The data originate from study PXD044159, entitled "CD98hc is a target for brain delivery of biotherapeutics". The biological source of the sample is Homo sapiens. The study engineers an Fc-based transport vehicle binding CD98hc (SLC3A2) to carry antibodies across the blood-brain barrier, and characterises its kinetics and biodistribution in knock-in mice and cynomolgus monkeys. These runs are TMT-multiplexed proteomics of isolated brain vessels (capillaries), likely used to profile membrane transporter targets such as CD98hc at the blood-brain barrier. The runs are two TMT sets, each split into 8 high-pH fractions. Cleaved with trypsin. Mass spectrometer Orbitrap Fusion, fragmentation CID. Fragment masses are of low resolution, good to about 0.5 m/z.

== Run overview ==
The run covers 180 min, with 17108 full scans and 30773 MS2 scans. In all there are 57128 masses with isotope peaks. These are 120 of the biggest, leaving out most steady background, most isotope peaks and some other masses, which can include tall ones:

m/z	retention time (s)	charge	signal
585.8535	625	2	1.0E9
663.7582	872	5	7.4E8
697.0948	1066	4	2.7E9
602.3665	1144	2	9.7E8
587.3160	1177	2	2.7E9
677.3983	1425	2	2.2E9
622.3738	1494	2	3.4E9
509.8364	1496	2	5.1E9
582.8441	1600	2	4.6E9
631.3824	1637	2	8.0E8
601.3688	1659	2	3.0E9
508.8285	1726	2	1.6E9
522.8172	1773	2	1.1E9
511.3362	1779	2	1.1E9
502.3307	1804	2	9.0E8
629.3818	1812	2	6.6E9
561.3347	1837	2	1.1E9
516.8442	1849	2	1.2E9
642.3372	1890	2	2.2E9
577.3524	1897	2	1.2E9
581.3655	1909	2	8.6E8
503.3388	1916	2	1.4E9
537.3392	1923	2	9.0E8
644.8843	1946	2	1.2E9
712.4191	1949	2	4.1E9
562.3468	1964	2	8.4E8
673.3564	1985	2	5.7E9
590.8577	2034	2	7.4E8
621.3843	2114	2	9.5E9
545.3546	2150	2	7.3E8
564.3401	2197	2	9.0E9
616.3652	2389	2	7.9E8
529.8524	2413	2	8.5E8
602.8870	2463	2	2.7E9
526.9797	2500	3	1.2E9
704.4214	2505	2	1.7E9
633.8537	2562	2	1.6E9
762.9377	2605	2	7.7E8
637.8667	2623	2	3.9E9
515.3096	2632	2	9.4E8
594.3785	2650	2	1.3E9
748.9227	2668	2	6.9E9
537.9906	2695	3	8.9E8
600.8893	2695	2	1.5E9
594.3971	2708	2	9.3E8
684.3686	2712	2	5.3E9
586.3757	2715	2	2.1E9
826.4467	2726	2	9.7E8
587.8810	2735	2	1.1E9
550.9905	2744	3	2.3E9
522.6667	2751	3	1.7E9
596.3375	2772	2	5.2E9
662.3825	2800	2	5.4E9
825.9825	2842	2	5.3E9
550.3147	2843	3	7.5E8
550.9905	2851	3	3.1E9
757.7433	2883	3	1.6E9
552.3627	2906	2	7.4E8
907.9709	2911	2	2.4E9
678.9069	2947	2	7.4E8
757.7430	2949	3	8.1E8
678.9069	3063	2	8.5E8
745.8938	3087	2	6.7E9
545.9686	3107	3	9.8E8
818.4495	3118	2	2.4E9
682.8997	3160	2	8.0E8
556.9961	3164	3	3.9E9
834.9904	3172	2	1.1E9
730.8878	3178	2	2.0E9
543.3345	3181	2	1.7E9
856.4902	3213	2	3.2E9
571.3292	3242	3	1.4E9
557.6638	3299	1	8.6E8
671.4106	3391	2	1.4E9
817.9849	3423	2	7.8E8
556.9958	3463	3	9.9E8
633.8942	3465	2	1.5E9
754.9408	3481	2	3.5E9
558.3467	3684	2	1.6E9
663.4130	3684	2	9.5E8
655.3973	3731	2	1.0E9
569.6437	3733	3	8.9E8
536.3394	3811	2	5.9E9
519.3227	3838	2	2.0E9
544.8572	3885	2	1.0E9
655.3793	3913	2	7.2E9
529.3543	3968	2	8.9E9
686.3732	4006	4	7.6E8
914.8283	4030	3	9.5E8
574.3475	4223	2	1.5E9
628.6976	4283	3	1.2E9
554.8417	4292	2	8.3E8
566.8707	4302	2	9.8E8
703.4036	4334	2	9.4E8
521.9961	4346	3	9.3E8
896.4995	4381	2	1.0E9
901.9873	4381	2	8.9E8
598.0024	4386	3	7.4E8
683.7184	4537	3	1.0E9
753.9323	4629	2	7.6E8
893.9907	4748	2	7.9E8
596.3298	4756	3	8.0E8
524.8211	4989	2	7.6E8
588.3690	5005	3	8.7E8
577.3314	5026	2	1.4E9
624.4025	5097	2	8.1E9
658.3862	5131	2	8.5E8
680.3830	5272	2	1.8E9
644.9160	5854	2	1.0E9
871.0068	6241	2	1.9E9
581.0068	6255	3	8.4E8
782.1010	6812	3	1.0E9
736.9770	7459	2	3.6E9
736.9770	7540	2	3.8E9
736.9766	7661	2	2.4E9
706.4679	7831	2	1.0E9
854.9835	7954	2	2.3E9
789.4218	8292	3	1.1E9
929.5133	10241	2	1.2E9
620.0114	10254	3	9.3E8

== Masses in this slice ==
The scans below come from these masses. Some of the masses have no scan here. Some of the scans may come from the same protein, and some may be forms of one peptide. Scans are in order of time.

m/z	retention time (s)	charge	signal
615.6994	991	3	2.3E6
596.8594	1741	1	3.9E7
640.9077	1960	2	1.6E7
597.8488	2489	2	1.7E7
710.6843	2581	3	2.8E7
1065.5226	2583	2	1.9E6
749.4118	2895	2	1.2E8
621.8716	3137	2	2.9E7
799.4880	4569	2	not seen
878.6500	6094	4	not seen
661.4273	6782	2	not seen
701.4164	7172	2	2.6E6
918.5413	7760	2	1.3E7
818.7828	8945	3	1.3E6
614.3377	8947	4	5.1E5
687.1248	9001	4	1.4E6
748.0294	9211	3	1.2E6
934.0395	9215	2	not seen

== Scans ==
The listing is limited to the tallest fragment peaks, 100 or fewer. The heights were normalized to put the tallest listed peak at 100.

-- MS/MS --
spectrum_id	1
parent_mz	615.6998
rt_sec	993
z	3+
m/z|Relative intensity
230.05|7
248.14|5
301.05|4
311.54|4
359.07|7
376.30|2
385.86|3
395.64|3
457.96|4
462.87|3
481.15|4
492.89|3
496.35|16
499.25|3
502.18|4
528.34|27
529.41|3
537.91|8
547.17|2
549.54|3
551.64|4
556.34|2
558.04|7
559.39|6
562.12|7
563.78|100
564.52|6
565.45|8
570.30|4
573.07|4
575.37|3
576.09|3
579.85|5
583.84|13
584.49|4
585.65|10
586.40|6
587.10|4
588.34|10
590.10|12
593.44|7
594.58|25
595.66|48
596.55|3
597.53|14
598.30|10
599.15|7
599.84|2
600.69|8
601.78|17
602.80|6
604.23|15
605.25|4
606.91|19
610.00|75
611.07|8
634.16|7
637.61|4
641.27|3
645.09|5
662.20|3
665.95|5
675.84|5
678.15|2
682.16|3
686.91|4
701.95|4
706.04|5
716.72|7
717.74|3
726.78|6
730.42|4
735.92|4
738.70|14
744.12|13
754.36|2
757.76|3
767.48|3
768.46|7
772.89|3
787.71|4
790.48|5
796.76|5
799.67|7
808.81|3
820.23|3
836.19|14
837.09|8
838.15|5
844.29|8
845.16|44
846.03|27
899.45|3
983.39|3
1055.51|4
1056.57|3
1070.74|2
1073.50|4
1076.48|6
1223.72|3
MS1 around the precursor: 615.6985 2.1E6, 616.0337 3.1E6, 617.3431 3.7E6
Top candidate: (+229.16)-EK(+229.16)PNQPAPRPPR (high)
Annotation:
790.48	y7
744.12	y11(2+)
496.35	y11(3+)
1055.51	b5
528.34	b5(2+)
1223.72	b7
738.70	b9(2+)
836.19	b11(2+)
604.23	y5-H2O or b7-NH3(2+)
610.00	precursor-H2O(3+)
1056.57	b5+i

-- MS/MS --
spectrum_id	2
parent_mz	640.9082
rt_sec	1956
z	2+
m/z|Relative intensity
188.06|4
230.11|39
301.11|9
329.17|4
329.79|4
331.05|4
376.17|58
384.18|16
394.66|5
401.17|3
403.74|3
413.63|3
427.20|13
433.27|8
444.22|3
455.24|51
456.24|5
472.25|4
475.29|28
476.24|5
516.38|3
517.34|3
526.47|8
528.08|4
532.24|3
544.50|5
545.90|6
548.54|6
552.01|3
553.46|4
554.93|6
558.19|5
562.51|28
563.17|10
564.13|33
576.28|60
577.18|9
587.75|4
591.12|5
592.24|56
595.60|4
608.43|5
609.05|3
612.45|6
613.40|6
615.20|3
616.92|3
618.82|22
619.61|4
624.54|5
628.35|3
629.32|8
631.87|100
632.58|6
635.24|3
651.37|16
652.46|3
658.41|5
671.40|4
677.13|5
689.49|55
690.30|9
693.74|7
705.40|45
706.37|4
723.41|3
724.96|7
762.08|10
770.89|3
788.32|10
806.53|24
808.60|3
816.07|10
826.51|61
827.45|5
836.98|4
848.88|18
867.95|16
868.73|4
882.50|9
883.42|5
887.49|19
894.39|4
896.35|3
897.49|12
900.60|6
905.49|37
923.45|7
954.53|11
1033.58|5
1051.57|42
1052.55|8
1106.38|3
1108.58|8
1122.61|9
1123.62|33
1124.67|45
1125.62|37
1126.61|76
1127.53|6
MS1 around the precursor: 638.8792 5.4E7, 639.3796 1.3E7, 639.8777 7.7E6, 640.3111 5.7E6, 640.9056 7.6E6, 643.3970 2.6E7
Top candidate: (+229.16)-PGAHLTVK(+229.16) (very high)
Annotation:
376.17	y1
475.29	y2
576.28	y3
689.49	y4
826.51	y5
897.49	y6
954.53	y7
384.18	b2
455.24	b3
592.24	b4
705.40	b5
806.53	b6
905.49	b7
671.40	y4-H2O
788.32	b6-H2O
887.49	b7-H2O
427.20	a3
631.87	precursor-H2O(2+)
456.24	b3+i
476.24	y2+i
577.18	y3+i
690.30	y4+i
706.37	b5+i
827.45	y5+i

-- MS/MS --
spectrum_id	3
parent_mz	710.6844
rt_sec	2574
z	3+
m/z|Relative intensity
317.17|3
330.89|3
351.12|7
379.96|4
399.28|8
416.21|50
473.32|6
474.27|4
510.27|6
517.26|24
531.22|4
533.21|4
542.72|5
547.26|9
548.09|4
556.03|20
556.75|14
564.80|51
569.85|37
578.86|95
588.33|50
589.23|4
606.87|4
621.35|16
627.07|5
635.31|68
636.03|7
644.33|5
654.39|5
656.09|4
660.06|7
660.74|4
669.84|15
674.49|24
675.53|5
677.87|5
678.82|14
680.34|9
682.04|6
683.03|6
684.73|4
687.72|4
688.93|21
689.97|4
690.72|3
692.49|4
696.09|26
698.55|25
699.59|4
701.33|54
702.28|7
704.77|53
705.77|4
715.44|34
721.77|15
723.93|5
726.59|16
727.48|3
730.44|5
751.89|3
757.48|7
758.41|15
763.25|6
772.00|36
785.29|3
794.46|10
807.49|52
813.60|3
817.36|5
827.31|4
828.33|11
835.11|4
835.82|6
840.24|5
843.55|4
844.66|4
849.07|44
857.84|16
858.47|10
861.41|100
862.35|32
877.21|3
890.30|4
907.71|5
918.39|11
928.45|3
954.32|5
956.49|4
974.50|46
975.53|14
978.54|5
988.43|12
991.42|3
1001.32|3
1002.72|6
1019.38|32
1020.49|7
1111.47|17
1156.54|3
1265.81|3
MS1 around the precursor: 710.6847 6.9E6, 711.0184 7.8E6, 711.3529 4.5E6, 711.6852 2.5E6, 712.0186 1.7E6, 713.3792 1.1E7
Top candidate: (+229.16)-SVNNGGC(+57.02)THLC(+57.02)LATPGSR (very high)
Annotation:
517.26	y5
588.33	y6
861.41	y8
974.50	y9
1111.47	y10
556.75	y10(2+)
606.87	y11(2+)
317.17	b1
644.33	b4
758.41	b6
918.39	b7
1019.38	b8
1156.54	b9
578.86	b9(2+)
635.31	b10(2+)
772.00	b12(2+)
807.49	b13(2+)
978.54	b17(2+)
547.26	y10-H2O(2+)
569.85	b9-H2O(2+)
416.21	y4 or b2
701.33	y7 or b5
715.44	y13(2+) or b11(2+)
849.07	b14-H2O(2+) or y16-H2O(2+)
857.84	y16(2+) or b14(2+)
704.77	precursor-H2O(3+)
589.23	y6+i
862.35	y8+i
975.53	y9+i
1020.49	b8+i

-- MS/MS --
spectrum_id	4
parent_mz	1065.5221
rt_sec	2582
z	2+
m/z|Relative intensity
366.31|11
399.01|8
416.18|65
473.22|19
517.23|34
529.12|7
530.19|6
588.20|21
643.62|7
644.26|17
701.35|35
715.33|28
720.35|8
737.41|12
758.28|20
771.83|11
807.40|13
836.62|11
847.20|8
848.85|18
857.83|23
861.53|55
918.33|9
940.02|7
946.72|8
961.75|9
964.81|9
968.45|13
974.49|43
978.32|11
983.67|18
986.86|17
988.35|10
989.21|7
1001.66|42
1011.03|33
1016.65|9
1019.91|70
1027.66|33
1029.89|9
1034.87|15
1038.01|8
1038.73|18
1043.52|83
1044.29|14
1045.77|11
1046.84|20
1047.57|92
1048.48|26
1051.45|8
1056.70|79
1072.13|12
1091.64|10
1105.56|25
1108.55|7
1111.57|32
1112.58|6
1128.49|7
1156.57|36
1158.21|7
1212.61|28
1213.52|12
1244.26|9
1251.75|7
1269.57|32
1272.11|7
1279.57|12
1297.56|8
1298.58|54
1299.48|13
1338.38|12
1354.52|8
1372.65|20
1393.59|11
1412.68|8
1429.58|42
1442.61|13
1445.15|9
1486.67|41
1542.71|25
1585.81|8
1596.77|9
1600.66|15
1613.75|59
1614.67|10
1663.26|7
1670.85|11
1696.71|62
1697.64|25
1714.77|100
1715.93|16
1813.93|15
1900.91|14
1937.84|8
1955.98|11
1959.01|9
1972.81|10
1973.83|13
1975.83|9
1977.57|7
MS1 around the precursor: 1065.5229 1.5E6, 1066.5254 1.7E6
The same neutral mass as scan 3, in a different charge state and at about the same time. The peaks in common include that scan's b9, b12(2+), b13(2+), y5, y6, y8, y9 and y10.
Top candidate: (+229.16)-SVNNGGC(+57.02)THLC(+57.02)LATPGSR (very high)
Annotation:
416.18	y4
517.23	y5
588.20	y6
861.53	y8
974.49	y9
1111.57	y10
1212.61	y11
1372.65	y12
1486.67	y14
1600.66	y15
1714.77	y16
1813.93	y17
644.26	b4
758.28	b6
918.33	b7
1156.57	b9
1269.57	b10
1542.71	b12
771.83	b12(2+)
1613.75	b13
807.40	b13(2+)
1955.98	b17
1251.75	b10-H2O
1596.77	b13-NH3
1937.84	b17-H2O
1128.49	a9
701.35	y7 or b5
715.33	y13(2+) or b11(2+)
857.83	y16(2+) or b14(2+)
1429.58	y13 or b11
1696.71	b14-H2O or y16-H2O
1056.70	precursor-H2O(2+)
1112.58	y10+i
1213.52	y11+i
1614.67	b13+i
1715.93	y16+i

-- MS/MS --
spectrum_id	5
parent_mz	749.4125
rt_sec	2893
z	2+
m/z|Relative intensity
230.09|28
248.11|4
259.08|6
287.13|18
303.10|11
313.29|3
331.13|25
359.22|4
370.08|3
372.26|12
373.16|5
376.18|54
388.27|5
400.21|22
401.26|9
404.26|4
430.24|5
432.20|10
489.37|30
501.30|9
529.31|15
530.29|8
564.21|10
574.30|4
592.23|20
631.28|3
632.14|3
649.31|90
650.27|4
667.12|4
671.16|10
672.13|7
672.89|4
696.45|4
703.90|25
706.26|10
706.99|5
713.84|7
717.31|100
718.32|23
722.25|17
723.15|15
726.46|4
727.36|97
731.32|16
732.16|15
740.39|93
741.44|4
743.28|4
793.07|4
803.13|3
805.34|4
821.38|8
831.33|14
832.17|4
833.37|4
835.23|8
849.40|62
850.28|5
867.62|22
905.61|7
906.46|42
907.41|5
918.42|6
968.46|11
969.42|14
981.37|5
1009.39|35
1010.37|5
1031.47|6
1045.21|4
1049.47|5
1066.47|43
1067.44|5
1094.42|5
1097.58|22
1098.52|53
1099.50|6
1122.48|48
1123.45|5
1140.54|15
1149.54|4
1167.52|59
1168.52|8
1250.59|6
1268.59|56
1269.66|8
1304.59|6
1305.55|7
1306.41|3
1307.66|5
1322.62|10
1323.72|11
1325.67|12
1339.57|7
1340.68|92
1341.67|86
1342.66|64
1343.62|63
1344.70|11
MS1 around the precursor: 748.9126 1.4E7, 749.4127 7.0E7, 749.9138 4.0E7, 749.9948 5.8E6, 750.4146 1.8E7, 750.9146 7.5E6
Top candidate: (+229.16)-TTC(+57.02)GTVC(+57.02)LK(+229.16) (very high)
Annotation:
376.18	y1
489.37	y2
649.31	y3
849.40	y5
906.46	y6
1066.47	y7
1167.52	y8
331.13	b1
432.20	b2
592.23	b3
1009.39	b7
1122.48	b8
359.22	y1-NH3
731.32	y4-NH3
1049.47	y7-NH3
1149.54	y8-H2O
574.30	b3-H2O
831.33	b6-H2O
303.10	a1
404.26	a2
564.21	a3
722.25	a5
821.38	a6
981.37	a7
740.39	precursor-H2O(2+)
650.27	y3+i
832.17	b6-H2O+i
850.28	y5+i
907.41	y6+i
1010.37	b7+i
1067.44	y7+i
1123.45	b8+i
1168.52	y8+i

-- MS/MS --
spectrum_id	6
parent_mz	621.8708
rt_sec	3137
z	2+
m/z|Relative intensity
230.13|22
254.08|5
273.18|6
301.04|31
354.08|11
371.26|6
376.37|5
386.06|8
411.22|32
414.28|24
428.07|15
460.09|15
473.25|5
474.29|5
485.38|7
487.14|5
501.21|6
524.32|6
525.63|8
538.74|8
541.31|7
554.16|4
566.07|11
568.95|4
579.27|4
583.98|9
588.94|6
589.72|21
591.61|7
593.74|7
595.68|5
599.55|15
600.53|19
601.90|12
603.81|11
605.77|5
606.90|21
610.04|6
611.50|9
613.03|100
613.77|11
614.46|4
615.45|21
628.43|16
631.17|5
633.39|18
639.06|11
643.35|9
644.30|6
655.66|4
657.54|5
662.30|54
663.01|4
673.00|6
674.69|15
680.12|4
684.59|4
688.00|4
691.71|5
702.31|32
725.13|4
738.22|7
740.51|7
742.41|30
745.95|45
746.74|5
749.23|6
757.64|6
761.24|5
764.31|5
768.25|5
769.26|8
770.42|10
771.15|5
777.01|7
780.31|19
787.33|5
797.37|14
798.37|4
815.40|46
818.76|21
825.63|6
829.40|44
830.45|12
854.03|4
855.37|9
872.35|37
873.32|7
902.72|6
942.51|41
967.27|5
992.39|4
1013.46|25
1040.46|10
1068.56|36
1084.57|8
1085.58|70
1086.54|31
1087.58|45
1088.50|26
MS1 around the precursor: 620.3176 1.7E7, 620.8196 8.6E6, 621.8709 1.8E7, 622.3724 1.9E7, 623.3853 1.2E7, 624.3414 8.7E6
Top candidate: (+229.16)-ALSNSIGPVR (very high)
Annotation:
371.26	y3
428.07	y4
541.31	y5
628.43	y6
742.41	y7
829.40	y8
942.51	y9
301.04	b1
414.28	b2
501.21	b3
615.45	b4
702.31	b5
815.40	b6
872.35	b7
1068.56	b9
354.08	y3-NH3
411.22	y4-NH3
524.32	y5-NH3
797.37	b6-H2O
855.37	b7-NH3
273.18	a1
473.25	a3
613.03	precursor-H2O(2+)
830.45	y8+i
873.32	b7+i

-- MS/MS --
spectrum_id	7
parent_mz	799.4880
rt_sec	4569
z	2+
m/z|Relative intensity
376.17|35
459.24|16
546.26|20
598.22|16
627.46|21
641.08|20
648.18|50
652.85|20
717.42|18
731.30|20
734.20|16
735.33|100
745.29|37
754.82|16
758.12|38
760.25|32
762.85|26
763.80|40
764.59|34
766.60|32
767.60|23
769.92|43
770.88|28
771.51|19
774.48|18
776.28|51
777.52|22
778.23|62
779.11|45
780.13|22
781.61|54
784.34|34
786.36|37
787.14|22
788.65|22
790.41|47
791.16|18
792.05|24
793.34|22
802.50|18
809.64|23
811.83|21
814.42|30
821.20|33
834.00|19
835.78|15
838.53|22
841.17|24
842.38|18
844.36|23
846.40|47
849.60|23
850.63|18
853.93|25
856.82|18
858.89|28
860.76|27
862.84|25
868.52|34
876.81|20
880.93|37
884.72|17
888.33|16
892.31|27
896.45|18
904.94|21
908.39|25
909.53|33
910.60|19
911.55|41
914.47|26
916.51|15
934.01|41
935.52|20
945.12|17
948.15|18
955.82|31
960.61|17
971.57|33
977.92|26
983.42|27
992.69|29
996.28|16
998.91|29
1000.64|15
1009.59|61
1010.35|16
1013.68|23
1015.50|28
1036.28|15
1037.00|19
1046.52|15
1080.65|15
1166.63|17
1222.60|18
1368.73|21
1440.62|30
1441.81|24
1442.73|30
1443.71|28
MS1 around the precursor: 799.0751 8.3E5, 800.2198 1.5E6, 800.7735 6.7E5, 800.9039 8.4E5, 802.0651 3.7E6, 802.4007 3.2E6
Top candidate: unassigned

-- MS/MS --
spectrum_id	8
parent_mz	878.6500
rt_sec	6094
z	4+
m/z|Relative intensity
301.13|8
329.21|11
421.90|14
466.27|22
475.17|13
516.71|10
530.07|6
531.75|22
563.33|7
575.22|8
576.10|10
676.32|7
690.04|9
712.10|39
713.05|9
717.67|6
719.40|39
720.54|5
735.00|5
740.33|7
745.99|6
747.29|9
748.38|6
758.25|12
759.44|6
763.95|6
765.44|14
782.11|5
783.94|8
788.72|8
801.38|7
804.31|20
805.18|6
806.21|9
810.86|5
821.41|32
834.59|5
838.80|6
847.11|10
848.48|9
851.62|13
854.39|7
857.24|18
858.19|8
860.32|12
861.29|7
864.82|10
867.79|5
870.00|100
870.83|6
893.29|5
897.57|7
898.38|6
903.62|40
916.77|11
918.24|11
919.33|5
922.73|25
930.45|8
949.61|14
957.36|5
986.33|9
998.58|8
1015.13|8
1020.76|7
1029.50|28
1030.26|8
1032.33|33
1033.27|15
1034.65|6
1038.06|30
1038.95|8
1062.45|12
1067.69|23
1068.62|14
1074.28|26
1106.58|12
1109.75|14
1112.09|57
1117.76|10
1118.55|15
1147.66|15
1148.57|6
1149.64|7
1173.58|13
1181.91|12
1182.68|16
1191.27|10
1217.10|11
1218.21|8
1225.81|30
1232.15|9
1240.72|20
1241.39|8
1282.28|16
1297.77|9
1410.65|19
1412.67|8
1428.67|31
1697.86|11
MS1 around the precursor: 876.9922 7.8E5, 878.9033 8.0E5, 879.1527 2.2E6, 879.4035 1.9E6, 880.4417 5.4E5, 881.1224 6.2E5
Top candidate: (+229.16)-LYGITTALSQC(+57.02)PQGHNYC(+57.02)SVNNGGC(+57.02)THLC(+57.02) (very high)
Annotation:
530.07	y4
747.29	y6
804.31	y7
918.24	y8
1032.33	y9
516.71	y9(2+)
1038.06	y18(2+)
1117.76	y19(2+)
1181.91	y20(2+)
1225.81	y21(2+)
1282.28	y22(2+)
563.33	b3
676.32	b4
949.61	b7
1062.45	b8
1149.64	b9
719.40	b11(2+)
986.33	b16(2+)
1067.69	b17(2+)
1147.66	b18(2+)
1191.27	b19(2+)
1240.72	b20(2+)
1297.77	b21(2+)
1074.28	b27(3+)
1112.09	b28(3+)
851.62	b14-H2O(2+)
1034.65	a8
690.04	y12(2+) or y5
860.32	b14(2+) or b6-H2O
805.18	y7+i
919.33	y8+i
1033.27	y9+i

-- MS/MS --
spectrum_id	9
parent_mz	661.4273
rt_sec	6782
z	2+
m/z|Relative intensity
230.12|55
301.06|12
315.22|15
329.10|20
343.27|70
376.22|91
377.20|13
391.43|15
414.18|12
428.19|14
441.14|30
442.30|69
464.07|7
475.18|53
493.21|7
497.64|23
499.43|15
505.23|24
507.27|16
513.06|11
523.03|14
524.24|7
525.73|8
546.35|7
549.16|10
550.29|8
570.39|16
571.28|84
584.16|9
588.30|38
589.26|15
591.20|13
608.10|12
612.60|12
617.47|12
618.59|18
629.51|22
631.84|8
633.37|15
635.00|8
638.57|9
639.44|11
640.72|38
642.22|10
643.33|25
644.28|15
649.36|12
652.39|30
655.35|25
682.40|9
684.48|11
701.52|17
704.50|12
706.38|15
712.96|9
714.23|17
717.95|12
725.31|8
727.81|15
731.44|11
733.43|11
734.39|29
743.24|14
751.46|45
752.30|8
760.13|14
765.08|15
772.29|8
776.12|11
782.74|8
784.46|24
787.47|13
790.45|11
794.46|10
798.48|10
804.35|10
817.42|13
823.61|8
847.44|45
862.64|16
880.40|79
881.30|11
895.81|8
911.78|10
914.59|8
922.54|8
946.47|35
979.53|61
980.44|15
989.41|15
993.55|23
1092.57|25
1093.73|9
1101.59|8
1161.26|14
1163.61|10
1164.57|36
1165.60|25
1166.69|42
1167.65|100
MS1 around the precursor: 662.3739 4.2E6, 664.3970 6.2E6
Top candidate: (+229.16)-LVEYIVK(+229.16) (very high)
Annotation:
376.22	y1
475.18	y2
588.30	y3
751.46	y4
880.40	y5
979.53	y6
343.27	b1
442.30	b2
571.28	b3
734.39	b4
847.44	b5
946.47	b6
570.39	y3-H2O
315.22	a1
414.18	a2
652.39	precursor-H2O(2+)
377.20	y1+i
589.26	y3+i
752.30	y4+i
881.30	y5+i
980.44	y6+i

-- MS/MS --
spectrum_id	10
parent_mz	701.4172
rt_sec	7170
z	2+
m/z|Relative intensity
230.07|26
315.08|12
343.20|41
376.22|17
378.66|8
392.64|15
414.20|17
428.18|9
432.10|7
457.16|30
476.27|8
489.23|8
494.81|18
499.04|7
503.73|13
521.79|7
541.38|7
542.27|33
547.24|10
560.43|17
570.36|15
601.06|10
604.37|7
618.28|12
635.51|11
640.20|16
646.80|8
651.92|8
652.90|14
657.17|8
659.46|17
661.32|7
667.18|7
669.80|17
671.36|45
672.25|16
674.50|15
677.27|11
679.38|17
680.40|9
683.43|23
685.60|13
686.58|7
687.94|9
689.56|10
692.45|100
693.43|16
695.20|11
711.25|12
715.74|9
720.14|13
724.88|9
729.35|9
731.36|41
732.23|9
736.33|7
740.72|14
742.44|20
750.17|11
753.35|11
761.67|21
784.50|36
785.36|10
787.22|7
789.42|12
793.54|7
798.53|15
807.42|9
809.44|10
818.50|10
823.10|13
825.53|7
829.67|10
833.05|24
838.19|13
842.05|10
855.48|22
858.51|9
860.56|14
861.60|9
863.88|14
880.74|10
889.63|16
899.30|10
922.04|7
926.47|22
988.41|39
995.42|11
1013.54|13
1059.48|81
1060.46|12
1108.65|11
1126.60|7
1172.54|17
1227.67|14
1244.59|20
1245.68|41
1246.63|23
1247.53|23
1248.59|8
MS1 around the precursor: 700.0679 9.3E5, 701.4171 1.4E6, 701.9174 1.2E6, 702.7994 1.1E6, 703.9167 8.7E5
Top candidate: (+229.16)-LAQELAASLTR (very high)
Annotation:
476.27	y4
547.24	y5
618.28	y6
731.36	y7
988.41	y9
494.81	y9(2+)
1059.48	y10
343.20	b1
414.20	b2
542.27	b3
671.36	b4
784.50	b5
855.48	b6
926.47	b7
1013.54	b8
1126.60	b9
1227.67	b10
995.42	b8-H2O
1108.65	b9-H2O
692.45	precursor-H2O(2+)
672.25	b4+i
732.23	y7+i
785.36	b5+i
1060.46	y10+i

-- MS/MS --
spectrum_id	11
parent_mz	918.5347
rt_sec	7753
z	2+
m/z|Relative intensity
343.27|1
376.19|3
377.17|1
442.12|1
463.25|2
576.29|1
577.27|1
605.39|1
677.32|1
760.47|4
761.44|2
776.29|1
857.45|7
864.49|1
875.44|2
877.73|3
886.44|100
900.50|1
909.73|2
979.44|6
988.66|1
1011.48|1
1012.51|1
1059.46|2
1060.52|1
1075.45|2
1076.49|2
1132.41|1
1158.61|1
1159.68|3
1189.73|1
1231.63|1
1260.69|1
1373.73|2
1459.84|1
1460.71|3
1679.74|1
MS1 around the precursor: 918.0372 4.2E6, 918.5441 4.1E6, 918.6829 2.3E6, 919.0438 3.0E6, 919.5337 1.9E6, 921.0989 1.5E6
Top candidate: no confident match

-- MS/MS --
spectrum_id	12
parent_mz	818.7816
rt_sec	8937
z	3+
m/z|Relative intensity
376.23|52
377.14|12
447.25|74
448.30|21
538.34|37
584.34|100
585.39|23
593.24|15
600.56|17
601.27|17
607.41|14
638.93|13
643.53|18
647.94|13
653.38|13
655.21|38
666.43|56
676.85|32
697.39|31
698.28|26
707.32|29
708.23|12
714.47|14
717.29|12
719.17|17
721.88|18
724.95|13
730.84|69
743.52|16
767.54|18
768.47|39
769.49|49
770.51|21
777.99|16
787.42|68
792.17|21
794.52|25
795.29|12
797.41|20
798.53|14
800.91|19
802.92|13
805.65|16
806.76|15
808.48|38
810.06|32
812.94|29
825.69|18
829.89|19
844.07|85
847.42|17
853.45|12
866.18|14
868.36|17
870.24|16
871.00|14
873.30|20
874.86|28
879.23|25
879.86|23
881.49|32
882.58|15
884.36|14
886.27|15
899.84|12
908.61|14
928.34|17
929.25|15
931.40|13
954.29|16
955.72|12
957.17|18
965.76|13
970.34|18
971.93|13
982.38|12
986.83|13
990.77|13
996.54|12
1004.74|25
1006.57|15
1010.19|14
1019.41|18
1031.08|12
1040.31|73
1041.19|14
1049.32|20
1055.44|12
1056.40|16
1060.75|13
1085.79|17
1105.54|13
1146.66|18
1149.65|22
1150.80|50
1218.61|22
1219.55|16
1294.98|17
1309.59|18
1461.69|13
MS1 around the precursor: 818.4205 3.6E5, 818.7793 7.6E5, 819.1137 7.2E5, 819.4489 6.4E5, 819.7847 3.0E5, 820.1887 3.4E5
Top candidate: (+229.16)-QSFDSSSSYLELLALHAK(+229.16) (very high)
Annotation:
376.23	y1
447.25	y2
584.34	y3
697.39	y4
768.47	y5
1049.32	y17(2+)
707.32	b4
1055.44	b8
1218.61	b9
666.43	b10(2+)
730.84	b11(2+)
844.07	b13(2+)
1004.74	b16(2+)
1040.31	b17(2+)
787.42	y12(2+) or b12(2+)
881.49	y6 or b6
812.94	precursor-H2O(3+)
377.14	y1+i
448.30	y2+i
585.39	y3+i
708.23	b4+i
1219.55	b9+i

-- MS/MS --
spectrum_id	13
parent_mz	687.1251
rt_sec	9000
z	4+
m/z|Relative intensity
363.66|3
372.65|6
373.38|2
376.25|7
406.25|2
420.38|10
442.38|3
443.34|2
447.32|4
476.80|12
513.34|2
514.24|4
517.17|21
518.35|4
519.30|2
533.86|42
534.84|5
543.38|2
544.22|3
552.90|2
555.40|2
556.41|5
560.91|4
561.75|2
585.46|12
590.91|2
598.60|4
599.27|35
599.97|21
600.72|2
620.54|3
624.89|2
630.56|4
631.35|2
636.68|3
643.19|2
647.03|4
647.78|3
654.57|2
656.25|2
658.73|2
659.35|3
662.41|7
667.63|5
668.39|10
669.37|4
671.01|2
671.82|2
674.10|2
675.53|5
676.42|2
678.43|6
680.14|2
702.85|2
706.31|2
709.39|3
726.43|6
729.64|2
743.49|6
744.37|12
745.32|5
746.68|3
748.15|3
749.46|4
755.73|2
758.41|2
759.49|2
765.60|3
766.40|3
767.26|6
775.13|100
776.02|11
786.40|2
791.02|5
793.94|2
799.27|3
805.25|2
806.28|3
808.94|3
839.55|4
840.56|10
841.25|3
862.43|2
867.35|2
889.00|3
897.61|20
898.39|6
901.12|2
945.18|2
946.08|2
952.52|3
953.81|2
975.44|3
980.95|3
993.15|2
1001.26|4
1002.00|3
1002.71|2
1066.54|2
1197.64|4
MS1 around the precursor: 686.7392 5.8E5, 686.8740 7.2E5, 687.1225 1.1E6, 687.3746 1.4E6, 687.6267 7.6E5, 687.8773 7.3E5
Top candidate: (+229.16)-HFPDILNMPSELQHLPEAAK(+229.16) (very high)
Annotation:
376.25	y1
447.32	y2
744.37	y5
775.13	y12(2+)
517.17	y12(3+)
897.61	y14(2+)
514.24	b2
420.38	b5(2+)
952.52	b6
476.80	b6(2+)
533.86	b7(2+)
1197.64	b8
599.27	b8(2+)
668.39	b15(3+) or y16-H2O(3+)
840.56	y13(2+) or y6-NH3
745.32	y5+i

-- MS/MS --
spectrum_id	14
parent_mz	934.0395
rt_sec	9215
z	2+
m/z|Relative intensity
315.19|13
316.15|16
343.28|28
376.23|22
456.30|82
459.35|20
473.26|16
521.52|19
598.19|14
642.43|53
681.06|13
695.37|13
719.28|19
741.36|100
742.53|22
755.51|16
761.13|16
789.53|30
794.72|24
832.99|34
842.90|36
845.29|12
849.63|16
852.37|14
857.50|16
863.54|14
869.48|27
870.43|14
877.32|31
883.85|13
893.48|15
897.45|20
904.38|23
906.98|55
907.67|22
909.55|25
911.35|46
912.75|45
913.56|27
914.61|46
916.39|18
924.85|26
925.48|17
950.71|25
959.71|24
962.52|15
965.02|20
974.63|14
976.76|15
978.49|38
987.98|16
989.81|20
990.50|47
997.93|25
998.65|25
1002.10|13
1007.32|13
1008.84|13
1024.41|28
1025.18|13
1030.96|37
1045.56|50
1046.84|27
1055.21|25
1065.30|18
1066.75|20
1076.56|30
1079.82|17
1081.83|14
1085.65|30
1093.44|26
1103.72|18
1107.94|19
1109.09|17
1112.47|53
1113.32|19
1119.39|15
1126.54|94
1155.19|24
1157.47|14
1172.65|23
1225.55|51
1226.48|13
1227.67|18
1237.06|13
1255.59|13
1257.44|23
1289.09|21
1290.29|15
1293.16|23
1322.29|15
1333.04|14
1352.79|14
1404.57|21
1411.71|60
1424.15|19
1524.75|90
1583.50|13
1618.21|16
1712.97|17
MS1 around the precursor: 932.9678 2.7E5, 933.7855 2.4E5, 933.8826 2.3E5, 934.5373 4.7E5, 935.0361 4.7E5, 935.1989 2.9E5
Top candidate: (+229.16)-ILWLNQEPEIQVR (very high)
Annotation:
741.36	y6
870.43	y7
1112.47	y9
1225.55	y10
1411.71	y11
1524.75	y12
343.28	b1
456.30	b2
642.43	b3
755.51	b4
869.48	b5
1126.54	b7
1352.79	b9
315.19	a1
852.37	b5-NH3 or y7-H2O
924.85	precursor-H2O(2+)
742.53	y6+i
1113.32	y9+i
1226.48	y10+i

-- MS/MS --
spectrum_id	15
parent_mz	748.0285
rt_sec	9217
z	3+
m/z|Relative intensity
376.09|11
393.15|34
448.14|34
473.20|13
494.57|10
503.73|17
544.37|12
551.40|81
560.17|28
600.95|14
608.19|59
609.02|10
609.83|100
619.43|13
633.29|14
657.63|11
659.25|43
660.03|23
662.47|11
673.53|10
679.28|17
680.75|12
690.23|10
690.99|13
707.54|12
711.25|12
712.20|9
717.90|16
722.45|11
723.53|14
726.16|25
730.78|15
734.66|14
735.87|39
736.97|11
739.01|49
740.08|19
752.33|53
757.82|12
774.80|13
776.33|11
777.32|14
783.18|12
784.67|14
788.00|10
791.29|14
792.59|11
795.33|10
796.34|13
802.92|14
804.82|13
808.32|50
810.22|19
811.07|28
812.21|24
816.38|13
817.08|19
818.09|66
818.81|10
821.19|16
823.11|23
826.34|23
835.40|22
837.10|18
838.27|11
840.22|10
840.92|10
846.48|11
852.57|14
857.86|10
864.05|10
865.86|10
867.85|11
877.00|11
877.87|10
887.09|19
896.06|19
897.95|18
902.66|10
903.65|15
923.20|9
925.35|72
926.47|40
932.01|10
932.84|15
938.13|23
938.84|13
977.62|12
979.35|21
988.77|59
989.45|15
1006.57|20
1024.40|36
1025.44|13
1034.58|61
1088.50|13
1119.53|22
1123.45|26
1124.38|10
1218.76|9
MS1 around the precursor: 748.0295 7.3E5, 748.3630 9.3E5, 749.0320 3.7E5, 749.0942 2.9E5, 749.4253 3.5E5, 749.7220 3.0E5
Top candidate: (+229.16)-YPGC(+57.02)TPTIVVDAMC(+57.02)C(+57.02)LR (very high)
Annotation:
448.14	y3
608.19	y4
810.22	y6
925.35	y7
1024.40	y8
1123.45	y9
717.90	y12(2+)
877.00	y15(2+)
393.15	b1
808.32	b5
1119.53	b8
609.83	b9(2+)
659.25	b10(2+)
752.33	b12(2+)
818.09	b13(2+)
897.95	b14(2+)
1034.58	b16(2+)
551.40	b8-H2O(2+)
609.02	y4+i
926.47	y7+i
1025.44	y8+i
1124.38	y9+i

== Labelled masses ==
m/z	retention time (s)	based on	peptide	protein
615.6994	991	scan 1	(+229.16)-EK(+229.16)PNQPAPRPPR	UBXN6
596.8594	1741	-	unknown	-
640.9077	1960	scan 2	(+229.16)-PGAHLTVK(+229.16)	HNRNPA1 (or a close relative)
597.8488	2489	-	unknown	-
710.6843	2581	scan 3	(+229.16)-SVNNGGC(+57.02)THLC(+57.02)LATPGSR	NID1
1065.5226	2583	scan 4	(+229.16)-SVNNGGC(+57.02)THLC(+57.02)LATPGSR	NID1
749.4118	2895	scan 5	(+229.16)-TTC(+57.02)GTVC(+57.02)LK(+229.16)	CD151
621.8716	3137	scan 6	(+229.16)-ALSNSIGPVR	NID1
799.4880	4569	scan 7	unknown	-
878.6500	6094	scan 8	(+229.16)-LYGITTALSQC(+57.02)PQGHNYC(+57.02)SVNNGGC(+57.02)THLC(+57.02)	NID1
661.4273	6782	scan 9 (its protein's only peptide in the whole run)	(+229.16)-LVEYIVK(+229.16)	PWWP3A (rests on one peptide)
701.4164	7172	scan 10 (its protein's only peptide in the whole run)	(+229.16)-LAQELAASLTR	USHBP1 (rests on one peptide)
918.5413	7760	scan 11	unknown	-
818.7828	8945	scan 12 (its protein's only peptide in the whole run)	(+229.16)-QSFDSSSSYLELLALHAK(+229.16)	RASL12 (rests on one peptide)
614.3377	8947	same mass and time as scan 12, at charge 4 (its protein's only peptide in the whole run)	(+229.16)-QSFDSSSSYLELLALHAK(+229.16)	RASL12 (rests on one peptide)
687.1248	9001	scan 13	(+229.16)-HFPDILNMPSELQHLPEAAK(+229.16)	DAAM2
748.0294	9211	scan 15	(+229.16)-YPGC(+57.02)TPTIVVDAMC(+57.02)C(+57.02)LR	FAM120B
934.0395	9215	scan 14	(+229.16)-ILWLNQEPEIQVR	FAM120B

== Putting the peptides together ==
- Scans 3, 4, 6 and 8: 3 peptides of Nidogen-1 (NID1, P14543). These scans cover residues 652-661 and 1195-1230 of its 1247 residues.
- Scans 14 and 15: 2 peptides of Constitutive coactivator of peroxisome proliferator-activated receptor gamma (FAM120B, Q96EK7). These scans cover residues 34-50 and 680-692 of its 910 residues.